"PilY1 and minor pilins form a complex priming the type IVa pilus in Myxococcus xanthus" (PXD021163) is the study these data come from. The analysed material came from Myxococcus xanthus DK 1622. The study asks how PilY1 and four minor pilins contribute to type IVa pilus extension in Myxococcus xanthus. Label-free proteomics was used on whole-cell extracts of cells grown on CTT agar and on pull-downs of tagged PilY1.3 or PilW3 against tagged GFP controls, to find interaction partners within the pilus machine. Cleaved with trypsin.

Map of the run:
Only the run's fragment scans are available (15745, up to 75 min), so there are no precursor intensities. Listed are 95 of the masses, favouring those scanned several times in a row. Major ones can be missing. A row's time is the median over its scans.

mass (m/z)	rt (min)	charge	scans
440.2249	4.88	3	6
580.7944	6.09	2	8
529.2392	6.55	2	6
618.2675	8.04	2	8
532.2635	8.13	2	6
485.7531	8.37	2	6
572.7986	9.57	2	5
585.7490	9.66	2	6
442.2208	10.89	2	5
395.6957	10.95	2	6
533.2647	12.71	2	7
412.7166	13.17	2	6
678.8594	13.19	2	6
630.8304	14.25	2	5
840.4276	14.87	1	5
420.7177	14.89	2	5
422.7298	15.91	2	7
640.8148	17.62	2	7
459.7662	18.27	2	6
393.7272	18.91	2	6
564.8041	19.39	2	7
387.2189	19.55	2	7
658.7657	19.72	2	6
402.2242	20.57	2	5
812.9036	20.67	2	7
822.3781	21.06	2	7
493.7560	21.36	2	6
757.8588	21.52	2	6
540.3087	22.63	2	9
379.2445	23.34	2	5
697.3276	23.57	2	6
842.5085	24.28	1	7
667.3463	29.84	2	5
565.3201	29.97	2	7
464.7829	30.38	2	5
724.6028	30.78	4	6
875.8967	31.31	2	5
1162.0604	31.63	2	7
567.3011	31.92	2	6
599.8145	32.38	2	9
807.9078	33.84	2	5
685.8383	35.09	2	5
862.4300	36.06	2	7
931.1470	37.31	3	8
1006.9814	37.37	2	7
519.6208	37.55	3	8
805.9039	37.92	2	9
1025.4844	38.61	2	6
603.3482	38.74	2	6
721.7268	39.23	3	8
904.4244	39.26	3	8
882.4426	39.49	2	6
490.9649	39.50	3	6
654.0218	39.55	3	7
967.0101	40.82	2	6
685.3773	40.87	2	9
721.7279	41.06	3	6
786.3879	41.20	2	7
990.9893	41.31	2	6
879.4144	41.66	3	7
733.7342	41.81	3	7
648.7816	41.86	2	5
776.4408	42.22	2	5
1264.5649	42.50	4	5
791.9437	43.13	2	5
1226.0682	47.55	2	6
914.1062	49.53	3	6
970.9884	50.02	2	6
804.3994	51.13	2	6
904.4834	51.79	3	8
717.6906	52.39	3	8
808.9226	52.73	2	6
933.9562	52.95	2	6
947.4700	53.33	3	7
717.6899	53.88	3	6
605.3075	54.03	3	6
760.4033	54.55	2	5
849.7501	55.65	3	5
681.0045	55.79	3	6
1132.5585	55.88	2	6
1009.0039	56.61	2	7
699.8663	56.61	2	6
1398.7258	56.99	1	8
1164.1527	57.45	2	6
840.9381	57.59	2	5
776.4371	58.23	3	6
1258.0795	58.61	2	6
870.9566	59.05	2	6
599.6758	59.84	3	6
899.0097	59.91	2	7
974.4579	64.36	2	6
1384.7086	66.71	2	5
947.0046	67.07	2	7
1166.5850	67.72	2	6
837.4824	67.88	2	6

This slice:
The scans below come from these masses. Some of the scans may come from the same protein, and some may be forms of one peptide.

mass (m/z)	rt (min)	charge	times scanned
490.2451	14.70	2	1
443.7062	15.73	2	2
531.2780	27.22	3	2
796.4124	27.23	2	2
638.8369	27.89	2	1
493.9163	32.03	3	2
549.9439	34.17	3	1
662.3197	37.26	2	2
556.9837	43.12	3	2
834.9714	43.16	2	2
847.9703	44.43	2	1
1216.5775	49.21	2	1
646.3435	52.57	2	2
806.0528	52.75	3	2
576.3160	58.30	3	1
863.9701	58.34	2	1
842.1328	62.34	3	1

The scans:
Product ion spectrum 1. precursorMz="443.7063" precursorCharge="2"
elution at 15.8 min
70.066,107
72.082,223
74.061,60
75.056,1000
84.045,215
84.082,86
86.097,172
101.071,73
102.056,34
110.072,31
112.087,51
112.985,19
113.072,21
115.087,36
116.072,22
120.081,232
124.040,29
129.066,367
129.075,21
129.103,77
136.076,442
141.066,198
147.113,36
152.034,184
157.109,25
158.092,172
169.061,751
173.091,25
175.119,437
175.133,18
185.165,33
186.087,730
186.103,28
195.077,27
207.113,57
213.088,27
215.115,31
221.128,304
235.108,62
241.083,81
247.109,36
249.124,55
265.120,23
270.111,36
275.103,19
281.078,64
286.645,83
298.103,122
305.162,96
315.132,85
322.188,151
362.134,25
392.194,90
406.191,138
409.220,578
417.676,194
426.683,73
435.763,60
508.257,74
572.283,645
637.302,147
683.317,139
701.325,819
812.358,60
Suggested sequence: GQEYSFR - 99%
Source protein: Lipoprotein (MXAN_1063, Q1DDE9)
Assignments: y1 +R = 175.119, y2 +F = 322.188, y3 +S = 409.220, y4 +Y = 572.283, y4 2+ = 286.645, y5 +E = 701.325, b2 +GQ = 186.087, b3 +E = 315.132, y1-H2O = 157.109, y2-NH3 = 305.162, y3-NH3 = 392.194, y5-H2O = 683.317, y6-NH3 = 812.358, y6-H2O 2+ = 406.191, b2-NH3 = 169.061, b3-NH3 = 298.103, a2 = 158.092, internal-SF-CO = 207.113, internal-SF = 235.108, imm. E-H2O = 84.045, imm. Q = 101.071, imm. E = 102.056, imm. R-NH3 = 112.087, imm. F = 120.081, imm. Y = 136.076

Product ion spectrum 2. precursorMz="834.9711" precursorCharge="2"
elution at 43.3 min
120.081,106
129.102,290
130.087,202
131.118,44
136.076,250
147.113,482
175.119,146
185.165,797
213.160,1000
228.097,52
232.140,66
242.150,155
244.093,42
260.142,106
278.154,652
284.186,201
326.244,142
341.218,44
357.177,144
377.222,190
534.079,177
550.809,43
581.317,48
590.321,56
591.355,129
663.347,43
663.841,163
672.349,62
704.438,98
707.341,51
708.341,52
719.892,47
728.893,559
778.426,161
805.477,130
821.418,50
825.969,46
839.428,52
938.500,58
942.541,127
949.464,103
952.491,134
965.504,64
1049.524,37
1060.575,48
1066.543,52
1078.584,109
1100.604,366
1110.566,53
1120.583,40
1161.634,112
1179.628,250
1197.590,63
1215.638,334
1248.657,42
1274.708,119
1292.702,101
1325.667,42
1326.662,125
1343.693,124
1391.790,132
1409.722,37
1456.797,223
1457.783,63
Suggested sequence: IVLQDGTHTITLVMK - 99%
Source protein: Lipoprotein (MXAN_1063, Q1DDE9)
Assignments: y1 +K = 147.113, y2 +M = 278.154, y3 +V = 377.222, y5 +TL = 591.355, y6 +I = 704.438, y7 +T = 805.477, y8 +H = 942.541, y10 +GT = 1100.604, y10 2+ = 550.809, y11 +D = 1215.638, y12 +Q = 1343.693, y12 2+ = 672.349, y13 +L = 1456.797, y13 2+ = 728.893, y14 2+ +V = 778.426, b2 +IV = 213.160, b3 +L = 326.244, b9 = 965.504, b10 +I = 1078.584, b11 +T = 1179.628, b11 2+ = 590.321, b12 +L = 1292.702, b13 +V = 1391.790, y1-H2O = 129.102, y1-NH3 = 130.087, y2-H2O = 260.142, y12-NH3 = 1326.662, y12-H2O 2+ = 663.347, y12-NH3 2+ = 663.841, y13-H2O 2+ = 719.892, b10-H2O = 1060.575, b11-H2O = 1161.634, b11-H2O 2+ = 581.317, b12-H2O = 1274.708, a2 = 185.165, p-H2O 2+ = 825.969, internal-LQ = 242.150, internal-QD = 244.093, internal-VLQ = 341.218, internal-LQD = 357.177

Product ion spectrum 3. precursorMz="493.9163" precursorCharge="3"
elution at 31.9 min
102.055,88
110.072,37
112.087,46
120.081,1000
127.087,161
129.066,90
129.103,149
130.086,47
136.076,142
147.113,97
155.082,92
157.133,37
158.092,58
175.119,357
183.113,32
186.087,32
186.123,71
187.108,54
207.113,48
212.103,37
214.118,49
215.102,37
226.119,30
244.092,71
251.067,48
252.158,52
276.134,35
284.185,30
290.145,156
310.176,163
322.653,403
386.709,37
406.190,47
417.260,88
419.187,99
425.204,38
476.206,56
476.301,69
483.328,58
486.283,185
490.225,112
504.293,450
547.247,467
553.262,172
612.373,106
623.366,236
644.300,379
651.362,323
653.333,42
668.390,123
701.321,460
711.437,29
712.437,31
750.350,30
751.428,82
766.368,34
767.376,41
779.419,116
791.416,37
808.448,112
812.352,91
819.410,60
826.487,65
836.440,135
Suggested sequence: RLFSFQGPGAEDR - 99%
Source protein: Lipoprotein (MXAN_1063, Q1DDE9)
Assignments: y1 +R = 175.119, y2 +D = 290.145, y3 +E = 419.187, y4 +A = 490.225, y5 +G = 547.247, y6 +P = 644.300, y6 2+ = 322.653, y7 +G = 701.321, b3 +RLF = 417.260, b4 +S = 504.293, b5 +F = 651.362, b6 +Q = 779.419, b7 +G = 836.440, y1-NH3 = 158.092, y8-NH3 = 812.352, y8-H2O 2+ = 406.190, b2-NH3 2+ = 127.087, b4-H2O = 486.283, b7-NH3 = 819.410, a4 = 476.301, a5 = 623.366, a6 = 751.428, a7 = 808.448, internal-GA = 129.066, internal-GP = 155.082, internal-QG = 186.087, internal-GPG = 212.103, internal-PGA = 226.119, internal-FQ = 276.134, imm. E = 102.055, imm. R-NH3 = 112.087, imm. F = 120.081
Probably co-isolated: KALGLEVNVGADYK/3 at m/z 492.94, with y1 = 147.113, y2 = 310.176, y3 = 425.204, b5 = 483.328, y5 = 553.262, b6 = 612.373, b7 = 711.437, y7 = 766.368

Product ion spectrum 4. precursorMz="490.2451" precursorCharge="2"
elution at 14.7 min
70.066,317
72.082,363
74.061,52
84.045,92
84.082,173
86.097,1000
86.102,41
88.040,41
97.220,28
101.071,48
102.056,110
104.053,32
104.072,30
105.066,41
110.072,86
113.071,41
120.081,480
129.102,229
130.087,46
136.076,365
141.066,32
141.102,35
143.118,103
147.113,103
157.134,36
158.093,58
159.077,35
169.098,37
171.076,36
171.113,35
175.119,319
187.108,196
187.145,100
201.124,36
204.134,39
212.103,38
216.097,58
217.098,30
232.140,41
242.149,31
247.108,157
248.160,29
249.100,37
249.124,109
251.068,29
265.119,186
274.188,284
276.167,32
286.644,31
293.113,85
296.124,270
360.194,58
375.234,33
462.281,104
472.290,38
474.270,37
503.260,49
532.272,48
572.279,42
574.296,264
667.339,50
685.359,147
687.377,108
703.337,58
Suggested sequence: EYIANDVR - 98%
Source protein: Ribonuclease D (MXAN_5981, Q1CZQ7)
Assignments: y1 +R = 175.119, y2 +V = 274.188, y4 +ND = 503.260, y5 +A = 574.296, y6 +I = 687.377, b2 +EY = 293.113, y1-NH3 = 158.093, a1 = 102.056, a2 = 265.119, imm. V = 72.082, imm. E-H2O = 84.045, imm. L/I = 86.097, imm. D = 88.040, imm. Y = 136.076

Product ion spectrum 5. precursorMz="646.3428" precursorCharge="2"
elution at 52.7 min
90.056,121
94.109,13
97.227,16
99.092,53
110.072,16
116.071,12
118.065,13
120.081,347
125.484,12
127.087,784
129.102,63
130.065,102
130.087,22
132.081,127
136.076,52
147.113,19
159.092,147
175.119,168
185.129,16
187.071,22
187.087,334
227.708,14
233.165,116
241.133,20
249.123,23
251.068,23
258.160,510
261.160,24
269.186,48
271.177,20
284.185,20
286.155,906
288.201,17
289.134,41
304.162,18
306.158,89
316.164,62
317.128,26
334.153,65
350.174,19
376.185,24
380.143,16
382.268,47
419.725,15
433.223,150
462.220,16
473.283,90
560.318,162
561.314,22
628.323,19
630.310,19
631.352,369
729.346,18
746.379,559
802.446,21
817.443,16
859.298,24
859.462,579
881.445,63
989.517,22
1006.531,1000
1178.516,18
Suggested sequence: VWFLDASGQIR - 99%
Source protein: Uncharacterized protein (MXAN_4641, Q1D3G6)
Assignments: y1 +R = 175.119, y2 +I = 288.201, y4 +GQ = 473.283, y5 +S = 560.318, y6 +A = 631.352, y7 +D = 746.379, y8 +L = 859.462, y9 +F = 1006.531, b2 +VW = 286.155, b3 +F = 433.223, y2-NH3 = 271.177, y7-NH3 = 729.346, a2 = 258.160, internal-DA = 187.071, internal-FL-CO = 233.165, internal-FL = 261.160, internal-WF-CO = 306.158, internal-WF = 334.153, internal-FLD = 376.185, imm. F = 120.081, imm. W = 159.092

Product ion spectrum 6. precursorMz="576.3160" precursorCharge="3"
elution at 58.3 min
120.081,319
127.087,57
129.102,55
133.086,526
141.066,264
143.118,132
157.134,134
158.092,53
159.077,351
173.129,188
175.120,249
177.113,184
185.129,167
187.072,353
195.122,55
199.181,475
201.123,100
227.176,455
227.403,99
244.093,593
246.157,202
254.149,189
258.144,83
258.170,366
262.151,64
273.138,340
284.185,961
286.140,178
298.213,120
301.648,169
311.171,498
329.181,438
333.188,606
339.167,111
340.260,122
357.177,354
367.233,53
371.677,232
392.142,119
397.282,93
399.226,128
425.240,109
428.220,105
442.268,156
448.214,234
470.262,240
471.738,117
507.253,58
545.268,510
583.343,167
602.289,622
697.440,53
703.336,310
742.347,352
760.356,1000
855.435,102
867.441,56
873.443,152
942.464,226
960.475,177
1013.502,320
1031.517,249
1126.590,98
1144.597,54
Suggested sequence: ADGLILIASLGTGPDASR - 99%
Source protein: Uncharacterized protein (MXAN_4641, Q1D3G6)
Assignments: y1 +R = 175.120, y2 +S = 262.151, y3 +A = 333.188, y4 +D = 448.214, y5 +P = 545.268, y5 2+ = 273.138, y6 +G = 602.289, y6 2+ = 301.648, y7 +T = 703.336, y8 +G = 760.356, y9 +L = 873.443, y10 +S = 960.475, y11 +A = 1031.517, y12 +I = 1144.597, b2 +AD = 187.072, b3 +G = 244.093, b4 +L = 357.177, b5 +I = 470.262, b6 +L = 583.343, y1-NH3 = 158.092, y8-H2O = 742.347, y8-H2O 2+ = 371.677, y9-H2O = 855.435, y9-H2O 2+ = 428.220, y10-H2O = 942.464, y10-H2O 2+ = 471.738, y11-H2O = 1013.502, y11-H2O 2+ = 507.253, y12-H2O = 1126.590, b4-H2O = 339.167, a2 = 159.077, a4 = 329.181, a5 = 442.268, internal-IA-CO = 157.134, internal-SL-CO = 173.129, internal-IA = 185.129, internal-LI-CO = 199.181, internal-SL = 201.123, internal-LI = 227.176, internal-SLG = 258.144, internal-DGL = 286.140, internal-LIA = 298.213, internal-LIL = 340.260, internal-GLIL = 397.282, internal-DGLI = 399.226

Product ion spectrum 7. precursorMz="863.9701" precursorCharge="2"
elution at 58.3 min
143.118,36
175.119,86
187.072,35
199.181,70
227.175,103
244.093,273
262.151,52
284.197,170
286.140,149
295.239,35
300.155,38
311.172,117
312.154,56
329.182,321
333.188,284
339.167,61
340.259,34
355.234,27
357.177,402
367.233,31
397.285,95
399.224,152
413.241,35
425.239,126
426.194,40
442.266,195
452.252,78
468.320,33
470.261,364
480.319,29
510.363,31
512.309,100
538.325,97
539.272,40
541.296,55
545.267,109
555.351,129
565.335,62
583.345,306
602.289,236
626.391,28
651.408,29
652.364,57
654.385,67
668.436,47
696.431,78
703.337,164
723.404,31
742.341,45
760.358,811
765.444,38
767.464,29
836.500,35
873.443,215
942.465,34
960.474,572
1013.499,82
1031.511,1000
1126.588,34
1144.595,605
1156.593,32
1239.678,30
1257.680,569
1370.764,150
The same neutral mass as scan 6, in a different charge state and at about the same time. The peaks in common include scan 6's y5, y6, y7, y8, y9, y10, y11 and y12.
Suggested sequence: ADGLILIASLGTGPDASR - 99%
Source protein: Uncharacterized protein (MXAN_4641, Q1D3G6)
Assignments: y1 +R = 175.119, y2 +S = 262.151, y3 +A = 333.188, y5 +PD = 545.267, y6 +G = 602.289, y7 +T = 703.337, y8 +G = 760.358, y9 +L = 873.443, y10 +S = 960.474, y11 +A = 1031.511, y12 +I = 1144.595, y13 +L = 1257.680, y14 +I = 1370.764, b2 +AD = 187.072, b3 +G = 244.093, b4 +L = 357.177, b5 +I = 470.261, b6 +L = 583.345, b7 +I = 696.431, b8 +A = 767.464, y8-H2O = 742.341, y10-H2O = 942.465, y11-H2O = 1013.499, y12-H2O = 1126.588, y13-H2O = 1239.678, b4-H2O = 339.167, b5-H2O = 452.252, b6-H2O = 565.335, a4 = 329.182, a5 = 442.266, a6 = 555.351, a7 = 668.436, internal-LI-CO = 199.181, internal-LI = 227.175, internal-GLI = 284.197, internal-DGL = 286.140, internal-LIL = 340.259, internal-DGLI = 399.224

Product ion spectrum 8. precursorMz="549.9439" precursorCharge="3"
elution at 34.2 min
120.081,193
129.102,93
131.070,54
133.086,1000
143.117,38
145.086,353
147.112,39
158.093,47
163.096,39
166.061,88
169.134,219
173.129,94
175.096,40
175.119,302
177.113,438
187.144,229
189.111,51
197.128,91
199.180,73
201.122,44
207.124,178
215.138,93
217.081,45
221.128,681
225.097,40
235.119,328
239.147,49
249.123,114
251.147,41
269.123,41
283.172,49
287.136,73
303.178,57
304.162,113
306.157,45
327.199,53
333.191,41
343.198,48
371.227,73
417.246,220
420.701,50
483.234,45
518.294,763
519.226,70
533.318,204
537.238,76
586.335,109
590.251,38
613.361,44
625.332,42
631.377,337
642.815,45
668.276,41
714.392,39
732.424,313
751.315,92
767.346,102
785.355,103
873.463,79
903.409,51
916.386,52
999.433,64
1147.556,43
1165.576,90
Suggested sequence: TFPHSGGTMTLTLER - 99%
Source protein: Uncharacterized protein (MXAN_4641, Q1D3G6)
Assignments: y1 +R = 175.119, y2 +E = 304.162, y3 +L = 417.246, y4 +T = 518.294, y5 +L = 631.377, y6 +T = 732.424, y11 = 1165.576, b2 +TF = 249.123, b4 +PH = 483.234, b8 = 785.355, b9 +M = 916.386, y1-NH3 = 158.093, y2-NH3 = 287.136, y5-H2O = 613.361, y12-H2O 2+ = 642.815, b8-H2O = 767.346, b10-H2O = 999.433, a2 = 221.128, internal-TL-CO = 187.144, internal-TL-H2O = 197.128, internal-PH-CO = 207.124, internal-TL = 215.138, internal-HS = 225.097, internal-PH = 235.119, internal-PHSGGT = 537.238, imm. F = 120.081

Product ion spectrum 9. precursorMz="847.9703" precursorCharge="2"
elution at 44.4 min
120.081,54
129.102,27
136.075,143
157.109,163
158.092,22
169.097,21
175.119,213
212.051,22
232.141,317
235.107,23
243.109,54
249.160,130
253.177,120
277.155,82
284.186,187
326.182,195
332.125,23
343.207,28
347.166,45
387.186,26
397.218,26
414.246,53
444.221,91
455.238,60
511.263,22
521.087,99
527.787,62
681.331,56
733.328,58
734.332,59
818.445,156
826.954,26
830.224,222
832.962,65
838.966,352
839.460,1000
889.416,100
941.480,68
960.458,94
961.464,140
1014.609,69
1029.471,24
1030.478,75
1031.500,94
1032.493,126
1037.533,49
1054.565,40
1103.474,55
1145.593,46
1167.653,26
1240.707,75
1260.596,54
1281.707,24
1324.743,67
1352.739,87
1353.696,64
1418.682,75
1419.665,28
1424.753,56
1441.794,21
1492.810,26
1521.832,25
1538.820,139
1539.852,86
Suggested sequence: RPNSPELFLLNAPAR - 99%
Source protein: Uncharacterized protein (MXAN_4641, Q1D3G6)
Assignments: y1 +R = 175.119, y3 +PA = 343.207, y4 +A = 414.246, y9 = 1014.609, y11 +PE = 1240.707, y13 +NS = 1441.794, y14 +P = 1538.820, b4 = 455.238, b6 +PE = 681.331, b8 +LF = 941.480, b9 +L = 1054.565, b9 2+ = 527.787, b10 +L = 1167.653, b11 +N = 1281.707, b12 +A = 1352.739, y1-H2O = 157.109, y1-NH3 = 158.092, y3-NH3 = 326.182, y4-NH3 = 397.218, y5-NH3 = 511.263, y13-NH3 = 1424.753, y14-NH3 = 1521.832, b9-NH3 = 1037.533, a12 = 1324.743, p-H2O 2+ = 838.966, p-NH3 2+ = 839.460, internal-AP = 169.097, imm. F = 120.081

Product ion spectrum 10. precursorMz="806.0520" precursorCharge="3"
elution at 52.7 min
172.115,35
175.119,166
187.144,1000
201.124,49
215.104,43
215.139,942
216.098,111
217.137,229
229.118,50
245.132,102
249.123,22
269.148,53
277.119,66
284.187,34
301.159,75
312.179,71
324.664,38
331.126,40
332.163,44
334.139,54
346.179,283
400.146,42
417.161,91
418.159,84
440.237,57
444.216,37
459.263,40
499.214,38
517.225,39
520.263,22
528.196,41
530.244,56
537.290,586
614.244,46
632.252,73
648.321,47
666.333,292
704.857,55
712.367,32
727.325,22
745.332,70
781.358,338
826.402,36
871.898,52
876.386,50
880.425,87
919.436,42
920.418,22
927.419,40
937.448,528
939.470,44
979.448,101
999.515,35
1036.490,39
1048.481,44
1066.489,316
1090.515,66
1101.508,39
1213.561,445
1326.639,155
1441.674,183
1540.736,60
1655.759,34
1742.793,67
Suggested sequence: TLMLSQSDVDIFEGVDEPGAHR - 99%
Source protein: Lipoprotein (MXAN_1063, Q1DDE9)
Assignments: y1 +R = 175.119, y2 +H = 312.179, y4 +GA = 440.237, y5 +P = 537.290, y5 2+ = 269.148, y6 +E = 666.333, y7 +D = 781.358, y8 +V = 880.425, y9 +G = 937.448, y10 +E = 1066.489, y11 +F = 1213.561, y12 +I = 1326.639, y13 +D = 1441.674, y14 +V = 1540.736, y15 +D = 1655.759, y16 +S = 1742.793, y16 2+ = 871.898, y18 2+ +SQ = 979.448, y20 2+ +ML = 1101.508, b2 +TL = 215.139, b3 +M = 346.179, b4 +L = 459.263, b10 = 1090.515, y5-NH3 = 520.263, y6-H2O = 648.321, y6-H2O 2+ = 324.664, y9-H2O = 919.436, y9-NH3 = 920.418, y10-H2O = 1048.481, y17-NH3 2+ = 927.419, a2 = 187.144, internal-LS = 201.124, internal-DV = 215.104, internal-SQ = 216.098, internal-LM-CO = 217.137, internal-DI = 229.118, internal-LM = 245.132, internal-FE-CO = 249.123, internal-FE = 277.119, internal-QSD = 331.126, internal-MLS = 332.163, internal-FEG = 334.139, internal-SDVD = 417.161, internal-SQSD = 418.159

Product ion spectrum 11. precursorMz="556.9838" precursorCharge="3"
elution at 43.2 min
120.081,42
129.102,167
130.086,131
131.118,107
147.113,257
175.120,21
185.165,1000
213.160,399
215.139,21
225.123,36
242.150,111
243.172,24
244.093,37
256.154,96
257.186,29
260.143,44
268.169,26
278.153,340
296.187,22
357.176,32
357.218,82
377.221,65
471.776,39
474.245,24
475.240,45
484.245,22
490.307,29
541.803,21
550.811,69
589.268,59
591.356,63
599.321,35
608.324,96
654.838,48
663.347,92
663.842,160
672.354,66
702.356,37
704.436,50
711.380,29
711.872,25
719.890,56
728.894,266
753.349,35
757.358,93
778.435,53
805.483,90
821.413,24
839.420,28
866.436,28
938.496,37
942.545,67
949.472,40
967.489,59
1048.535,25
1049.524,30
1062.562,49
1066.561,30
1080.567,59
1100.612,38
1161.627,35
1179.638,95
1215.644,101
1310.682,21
The same neutral mass as scan 2, at another charge and at about the same time. Recurring here: that scan's y7, y8, y10, y10 2+, y11, y12 2+, y13 2+ and y14 2+.
Suggested sequence: IVLQDGTHTITLVMK - 99%
Source protein: Lipoprotein (MXAN_1063, Q1DDE9)
Assignments: y1 +K = 147.113, y2 +M = 278.153, y3 +V = 377.221, y4 +L = 490.307, y5 +T = 591.356, y6 +I = 704.436, y7 +T = 805.483, y8 +H = 942.545, y8 2+ = 471.776, y10 +GT = 1100.612, y10 2+ = 550.811, y11 +D = 1215.644, y11 2+ = 608.324, y12 2+ +Q = 672.354, y13 2+ +L = 728.894, y14 2+ +V = 778.435, b2 +IV = 213.160, b11 = 1179.638, y1-H2O = 129.102, y1-NH3 = 130.086, y2-H2O = 260.143, y10-H2O 2+ = 541.803, y11-H2O 2+ = 599.321, y12-H2O 2+ = 663.347, y12-NH3 2+ = 663.842, y13-H2O 2+ = 719.890, b11-H2O = 1161.627, a2 = 185.165, internal-TI = 215.139, internal-LQ = 242.150, internal-QD = 244.093, internal-LQD = 357.176

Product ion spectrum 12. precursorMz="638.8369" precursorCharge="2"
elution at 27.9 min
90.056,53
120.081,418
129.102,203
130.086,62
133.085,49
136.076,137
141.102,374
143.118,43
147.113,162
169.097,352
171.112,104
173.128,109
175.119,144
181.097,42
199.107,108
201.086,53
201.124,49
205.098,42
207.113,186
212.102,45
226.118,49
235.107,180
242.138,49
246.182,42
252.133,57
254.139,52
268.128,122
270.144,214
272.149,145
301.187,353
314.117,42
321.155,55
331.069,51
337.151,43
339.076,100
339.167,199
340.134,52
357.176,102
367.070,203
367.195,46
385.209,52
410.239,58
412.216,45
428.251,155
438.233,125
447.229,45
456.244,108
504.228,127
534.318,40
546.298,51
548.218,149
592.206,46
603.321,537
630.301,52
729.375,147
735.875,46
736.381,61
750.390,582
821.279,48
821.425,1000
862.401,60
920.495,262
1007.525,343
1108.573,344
Suggested sequence: APTSVAFGVNTGR - 99%
Source protein: Uncharacterized protein (MXAN_0584, Q1DES1)
Assignments: y1 +R = 175.119, y4 +NTG = 447.229, y5 +V = 546.298, y6 +G = 603.321, y7 +F = 750.390, y8 +A = 821.425, y9 +V = 920.495, y10 +S = 1007.525, y11 +T = 1108.573, b2 +AP = 169.097, b3 +T = 270.144, b4 +S = 357.176, b5 +V = 456.244, b3-H2O = 252.133, b4-H2O = 339.167, b5-H2O = 438.233, a2 = 141.102, a5 = 428.251, internal-VA-CO = 143.118, internal-VA = 171.112, internal-PT-H2O = 181.097, internal-PT = 199.107, internal-FG = 205.098, internal-PTSV = 385.209, imm. F = 120.081

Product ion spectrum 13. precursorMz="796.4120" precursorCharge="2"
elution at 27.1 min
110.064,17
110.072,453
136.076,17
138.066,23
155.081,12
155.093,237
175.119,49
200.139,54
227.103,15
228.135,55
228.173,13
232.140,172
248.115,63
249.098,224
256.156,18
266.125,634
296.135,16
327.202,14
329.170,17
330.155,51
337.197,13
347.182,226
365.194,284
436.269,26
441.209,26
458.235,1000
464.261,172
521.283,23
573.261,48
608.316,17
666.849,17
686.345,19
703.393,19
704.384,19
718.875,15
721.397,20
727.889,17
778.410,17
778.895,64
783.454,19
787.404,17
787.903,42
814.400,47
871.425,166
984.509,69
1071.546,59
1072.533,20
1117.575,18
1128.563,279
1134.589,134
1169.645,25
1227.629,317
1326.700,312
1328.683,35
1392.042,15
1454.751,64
Suggested sequence: HQVVGSLGGAIDPEGR - 99%
Source protein: Uncharacterized protein (MXAN_4641, Q1D3G6)
Assignments: y1 +R = 175.119, y2 +G = 232.140, y4 +PE = 458.235, y5 +D = 573.261, y6 +I = 686.345, y8 +GA = 814.400, y9 +G = 871.425, y10 +L = 984.509, y11 +S = 1071.546, y12 +G = 1128.563, y13 +V = 1227.629, y14 +V = 1326.700, y15 +Q = 1454.751, y15 2+ = 727.889, b2 +HQ = 266.125, b3 +V = 365.194, b4 +V = 464.261, b5 +G = 521.283, b6 +S = 608.316, b7 +L = 721.397, b12 = 1134.589, y4-NH3 = 441.209, y15-H2O 2+ = 718.875, b2-H2O = 248.115, b2-NH3 = 249.098, b3-H2O = 347.182, b7-H2O = 703.393, a3 = 337.197, a4 = 436.269, p-H2O 2+ = 787.404, p-NH3 2+ = 787.903, internal-QV-CO = 200.139, internal-PE = 227.103, internal-QV = 228.135, internal-QVV = 327.202, imm. H = 110.072

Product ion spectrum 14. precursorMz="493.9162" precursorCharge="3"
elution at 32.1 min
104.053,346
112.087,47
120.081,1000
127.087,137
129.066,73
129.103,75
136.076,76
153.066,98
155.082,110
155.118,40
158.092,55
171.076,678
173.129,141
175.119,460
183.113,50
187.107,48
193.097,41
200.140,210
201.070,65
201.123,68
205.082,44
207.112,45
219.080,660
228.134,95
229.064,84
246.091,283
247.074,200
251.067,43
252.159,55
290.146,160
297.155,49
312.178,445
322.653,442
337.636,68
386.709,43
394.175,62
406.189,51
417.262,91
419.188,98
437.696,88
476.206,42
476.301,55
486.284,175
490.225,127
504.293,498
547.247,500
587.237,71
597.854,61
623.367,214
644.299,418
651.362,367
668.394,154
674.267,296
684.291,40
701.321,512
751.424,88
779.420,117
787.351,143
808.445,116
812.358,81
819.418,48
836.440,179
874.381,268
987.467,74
Same precursor as scan 3 and at about the same time. Recurring here: that scan's y1, y2, y3, y4, y5, y6, y6 2+ and y7.
Suggested sequence: RLFSFQGPGAEDR - 99%
Source protein: Lipoprotein (MXAN_1063, Q1DDE9)
Assignments: y1 +R = 175.119, y2 +D = 290.146, y3 +E = 419.188, y4 +A = 490.225, y5 +G = 547.247, y6 +P = 644.299, y6 2+ = 322.653, y7 +G = 701.321, b3 +RLF = 417.262, b4 +S = 504.293, b5 +F = 651.362, b6 +Q = 779.420, b7 +G = 836.440, y1-NH3 = 158.092, y7-NH3 = 684.291, y8-NH3 = 812.358, y8-H2O 2+ = 406.189, b2-NH3 2+ = 127.087, b4-H2O = 486.284, b7-NH3 = 819.418, a4 = 476.301, a5 = 623.367, a6 = 751.424, a7 = 808.445, internal-GA = 129.066, internal-GP = 155.082, imm. R-NH3 = 112.087, imm. F = 120.081
Probably co-isolated: DMMNLSLSC[Carbamidomethyl]DHR/3 at m/z 493.54, with b2 = 247.074, y2 = 312.178, y4 = 587.237, y5 = 674.267, y6 = 787.351, y7 = 874.381, y8 = 987.467

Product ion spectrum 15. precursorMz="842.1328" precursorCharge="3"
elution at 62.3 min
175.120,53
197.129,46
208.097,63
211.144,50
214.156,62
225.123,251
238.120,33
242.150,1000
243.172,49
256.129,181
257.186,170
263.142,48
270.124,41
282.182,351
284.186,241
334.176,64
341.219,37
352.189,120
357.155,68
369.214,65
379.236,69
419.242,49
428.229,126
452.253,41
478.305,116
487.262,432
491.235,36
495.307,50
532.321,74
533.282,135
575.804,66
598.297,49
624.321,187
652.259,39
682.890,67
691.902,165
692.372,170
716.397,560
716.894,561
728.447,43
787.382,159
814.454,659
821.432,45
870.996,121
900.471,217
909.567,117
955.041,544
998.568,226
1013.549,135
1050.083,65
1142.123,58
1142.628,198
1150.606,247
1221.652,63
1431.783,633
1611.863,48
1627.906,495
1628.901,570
Suggested sequence: LQWTSPALPVPLAHILYHPGASR - 99%
Source protein: Uncharacterized protein (MXAN_4641, Q1D3G6)
Assignments: y1 +R = 175.120, y5 = 487.262, y6 +H = 624.321, y7 +Y = 787.382, y8 +L = 900.471, y9 +I = 1013.549, y10 +H = 1150.606, y10 2+ = 575.804, y11 +A = 1221.652, y13 +PL = 1431.783, y13 2+ = 716.397, y15 +PV = 1627.906, y15 2+ = 814.454, y16 2+ +L = 870.996, y18 2+ +PA = 955.041, y19 2+ +S = 998.568, y21 2+ +WT = 1142.123, b2 +LQ = 242.150, b3 +W = 428.229, b2-NH3 = 225.123, b5-H2O = 598.297, a2 = 214.156, internal-PV = 197.129, internal-LP = 211.144, internal-SPA-H2O = 238.120, internal-SPA = 256.129, internal-PAL = 282.182, internal-SPAL = 369.214, internal-PALP = 379.236, internal-PLAH = 419.242, internal-PALPV = 478.305, internal-PLAHI = 532.321, y13 2+ iso1 = 716.894, y15 iso1 = 1628.901

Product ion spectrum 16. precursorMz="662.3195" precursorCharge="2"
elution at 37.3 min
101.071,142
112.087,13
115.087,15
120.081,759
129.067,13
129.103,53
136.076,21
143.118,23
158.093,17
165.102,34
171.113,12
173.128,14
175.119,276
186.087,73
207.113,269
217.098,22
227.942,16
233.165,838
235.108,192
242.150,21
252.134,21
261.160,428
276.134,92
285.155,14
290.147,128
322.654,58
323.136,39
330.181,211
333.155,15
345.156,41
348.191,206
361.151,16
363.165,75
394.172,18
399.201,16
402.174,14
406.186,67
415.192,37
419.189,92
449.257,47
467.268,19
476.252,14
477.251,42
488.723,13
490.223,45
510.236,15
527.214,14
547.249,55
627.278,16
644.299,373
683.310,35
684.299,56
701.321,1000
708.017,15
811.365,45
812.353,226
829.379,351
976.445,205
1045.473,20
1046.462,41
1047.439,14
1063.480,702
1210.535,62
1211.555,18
Against scan 14, the neutral mass is about 156.10 Da lighter. The peaks in common include that scan's y1, y2, y3, y4, y5, y6, y6 2+ and y7. Shifted by that mass: scan 14's b3 to 261.160 (b2 here), b4 to 348.191 (b3 here).
Suggested sequence: LFSFQGPGAEDR - 99%
Source protein: Lipoprotein (MXAN_1063, Q1DDE9)
Assignments: y1 +R = 175.119, y2 +D = 290.147, y3 +E = 419.189, y4 +A = 490.223, y5 +G = 547.249, y6 +P = 644.299, y6 2+ = 322.654, y7 +G = 701.321, y8 +Q = 829.379, y8 2+ = 415.192, y9 +F = 976.445, y9 2+ = 488.723, y10 +S = 1063.480, y11 +F = 1210.535, b2 +LF = 261.160, b3 +S = 348.191, y1-NH3 = 158.093, y6-NH3 = 627.278, y7-H2O = 683.310, y7-NH3 = 684.299, y8-H2O = 811.365, y8-NH3 = 812.353, y8-H2O 2+ = 406.186, y10-H2O = 1045.473, y10-NH3 = 1046.462, b3-H2O = 330.181, b4-H2O = 477.251, a2 = 233.165, internal-GA = 129.067, internal-QG = 186.087, internal-FS-CO = 207.113, internal-FS-H2O = 217.098, internal-FS = 235.108, internal-FQ = 276.134, internal-FQG = 333.155, internal-SFQ-H2O = 345.156, internal-SFQ = 363.165, internal-FSFQ = 510.236, imm. Q = 101.071, imm. R-NH3 = 112.087, imm. F = 120.081

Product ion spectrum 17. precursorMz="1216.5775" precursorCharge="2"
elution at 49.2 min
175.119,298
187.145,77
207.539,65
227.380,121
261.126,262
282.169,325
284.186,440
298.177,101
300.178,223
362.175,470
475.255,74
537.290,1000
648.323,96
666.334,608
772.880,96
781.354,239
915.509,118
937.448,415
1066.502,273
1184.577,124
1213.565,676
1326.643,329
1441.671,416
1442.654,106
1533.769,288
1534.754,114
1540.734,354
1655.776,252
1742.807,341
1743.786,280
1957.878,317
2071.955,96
Against scan 10, this peptide measures about 16.01 Da heavier. Shared peaks include scan 10's y9, y10, y11, y12, y13, y14, y15 and y16.
Suggested sequence: TLM[Oxidation]LSQSDVDIFEGVDEPGAHR - 99%
Source protein: Lipoprotein (MXAN_1063, Q1DDE9)
Assignments: y1 +R = 175.119, y5 = 537.290, y6 +E = 666.334, y7 +D = 781.354, y9 +GV = 937.448, y10 +E = 1066.502, y11 +F = 1213.565, y12 +I = 1326.643, y13 +D = 1441.671, y14 +V = 1540.734, y15 +D = 1655.776, y16 +S = 1742.807, y18 +SQ = 1957.878, b3 +TLM[Oxidation] = 362.175, b4 +L = 475.255, y6-H2O = 648.323, b3-CH4SO = 298.177, a2 = 187.145, p-CH4SO 2+ = 1184.577, internal-LM[Oxidation] = 261.126

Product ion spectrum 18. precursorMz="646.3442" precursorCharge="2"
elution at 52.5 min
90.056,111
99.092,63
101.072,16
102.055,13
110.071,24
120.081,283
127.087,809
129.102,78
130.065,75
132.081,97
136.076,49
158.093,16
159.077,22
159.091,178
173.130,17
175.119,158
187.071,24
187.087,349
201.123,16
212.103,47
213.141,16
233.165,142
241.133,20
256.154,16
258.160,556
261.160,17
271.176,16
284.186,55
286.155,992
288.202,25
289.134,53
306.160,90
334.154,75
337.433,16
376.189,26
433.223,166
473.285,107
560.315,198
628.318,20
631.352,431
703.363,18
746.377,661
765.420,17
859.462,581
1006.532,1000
The same precursor as scan 5 and at about the same time. Shared peaks include that scan's y1, y2, y4, y5, y6, y7, y8 and y9.
Suggested sequence: VWFLDASGQIR - 99%
Source protein: Uncharacterized protein (MXAN_4641, Q1D3G6)
Assignments: y1 +R = 175.119, y2 +I = 288.202, y4 +GQ = 473.285, y5 +S = 560.315, y6 +A = 631.352, y7 +D = 746.377, y8 +L = 859.462, y9 +F = 1006.532, b2 +VW = 286.155, b3 +F = 433.223, y1-NH3 = 158.093, y2-NH3 = 271.176, a2 = 258.160, internal-AS = 159.077, internal-DA = 187.071, internal-FL-CO = 233.165, internal-FL = 261.160, internal-WF-CO = 306.160, internal-WF = 334.154, internal-FLD = 376.189, imm. Q = 101.072, imm. F = 120.081, imm. W = 159.091

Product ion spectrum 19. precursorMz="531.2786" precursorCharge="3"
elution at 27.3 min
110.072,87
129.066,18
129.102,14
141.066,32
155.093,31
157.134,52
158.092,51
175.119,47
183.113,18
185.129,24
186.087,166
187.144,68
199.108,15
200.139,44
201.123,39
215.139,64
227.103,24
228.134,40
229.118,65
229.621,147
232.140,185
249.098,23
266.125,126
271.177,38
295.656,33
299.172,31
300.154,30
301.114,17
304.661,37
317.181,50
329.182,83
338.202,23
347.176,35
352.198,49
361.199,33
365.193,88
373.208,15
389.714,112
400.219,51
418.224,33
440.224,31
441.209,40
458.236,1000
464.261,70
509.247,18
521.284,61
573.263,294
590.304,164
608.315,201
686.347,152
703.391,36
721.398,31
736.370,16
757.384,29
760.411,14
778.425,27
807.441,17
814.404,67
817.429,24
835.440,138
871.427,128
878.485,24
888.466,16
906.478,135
Same neutral mass as scan 13, in a different charge state and at about the same time. The peaks in common include scan 13's b7, y1, y2, y4, y5, y6, y8 and y9.
Suggested sequence: HQVVGSLGGAIDPEGR - 99%
Source protein: Uncharacterized protein (MXAN_4641, Q1D3G6)
Assignments: y1 +R = 175.119, y2 +G = 232.140, y4 +PE = 458.236, y4 2+ = 229.621, y5 +D = 573.263, y6 +I = 686.347, y7 +A = 757.384, y8 +G = 814.404, y9 +G = 871.427, b2 +HQ = 266.125, b3 +V = 365.193, b4 +V = 464.261, b5 +G = 521.284, b6 +S = 608.315, b6 2+ = 304.661, b7 +L = 721.398, b7 2+ = 361.199, b8 +G = 778.425, b8 2+ = 389.714, b9 +G = 835.440, b9 2+ = 418.224, b10 +A = 906.478, y1-NH3 = 158.092, y4-H2O = 440.224, y4-NH3 = 441.209, b2-NH3 = 249.098, b6-H2O = 590.304, b6-H2O 2+ = 295.656, b7-H2O = 703.391, b7-H2O 2+ = 352.198, b8-H2O = 760.411, b9-H2O = 817.429, b10-H2O = 888.466, a10 = 878.485, internal-GA = 129.066, internal-AI-CO = 157.134, internal-SL-H2O = 183.113, internal-AI = 185.129, internal-GGA = 186.087, internal-PE-CO = 199.108, internal-QV-CO = 200.139, internal-SL = 201.123, internal-PE = 227.103, internal-QV = 228.134, internal-ID = 229.118, internal-LGGA = 299.172, internal-AID = 300.154, imm. H = 110.072

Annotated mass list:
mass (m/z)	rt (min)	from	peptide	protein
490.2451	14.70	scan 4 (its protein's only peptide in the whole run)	EYIANDVR	Ribonuclease D (Q1CZQ7) (rests on one peptide)
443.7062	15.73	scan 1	GQEYSFR	Lipoprotein (Q1DDE9)
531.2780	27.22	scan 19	HQVVGSLGGAIDPEGR	Uncharacterized protein (Q1D3G6)
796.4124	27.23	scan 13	HQVVGSLGGAIDPEGR	Uncharacterized protein (Q1D3G6)
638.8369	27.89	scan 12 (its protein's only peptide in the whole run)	APTSVAFGVNTGR	Uncharacterized protein (Q1DES1) (rests on one peptide)
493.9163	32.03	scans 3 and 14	RLFSFQGPGAEDR	Lipoprotein (Q1DDE9)
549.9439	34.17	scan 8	TFPHSGGTMTLTLER	Uncharacterized protein (Q1D3G6)
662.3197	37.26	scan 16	LFSFQGPGAEDR	Lipoprotein (Q1DDE9)
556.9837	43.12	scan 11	IVLQDGTHTITLVMK	Lipoprotein (Q1DDE9)
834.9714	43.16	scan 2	IVLQDGTHTITLVMK	Lipoprotein (Q1DDE9)
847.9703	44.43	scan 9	RPNSPELFLLNAPAR	Uncharacterized protein (Q1D3G6)
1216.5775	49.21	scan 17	TLM[Oxidation]LSQSDVDIFEGVDEPGAHR	Lipoprotein (Q1DDE9)
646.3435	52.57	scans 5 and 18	VWFLDASGQIR	Uncharacterized protein (Q1D3G6)
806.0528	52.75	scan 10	TLMLSQSDVDIFEGVDEPGAHR	Lipoprotein (Q1DDE9)
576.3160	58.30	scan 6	ADGLILIASLGTGPDASR	Uncharacterized protein (Q1D3G6)
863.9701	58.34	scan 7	ADGLILIASLGTGPDASR	Uncharacterized protein (Q1D3G6)
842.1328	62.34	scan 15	LQWTSPALPVPLAHILYHPGASR	Uncharacterized protein (Q1D3G6)

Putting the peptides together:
- Scans 1, 2, 3, 10, 11, 14, 16 and 17: 5 peptides of Lipoprotein (MXAN_1063, Q1DDE9). These scans cover residues 53-74, 144-158, 164-176 and 180-186 of its 270 residues.
- Scans 5, 6, 7, 8, 9, 13, 15, 18 and 19: 6 peptides of Uncharacterized protein (MXAN_4641, Q1D3G6). These scans cover residues 80-94, 296-313, 390-412, 421-431, 452-466 and 495-510 of its 533 residues.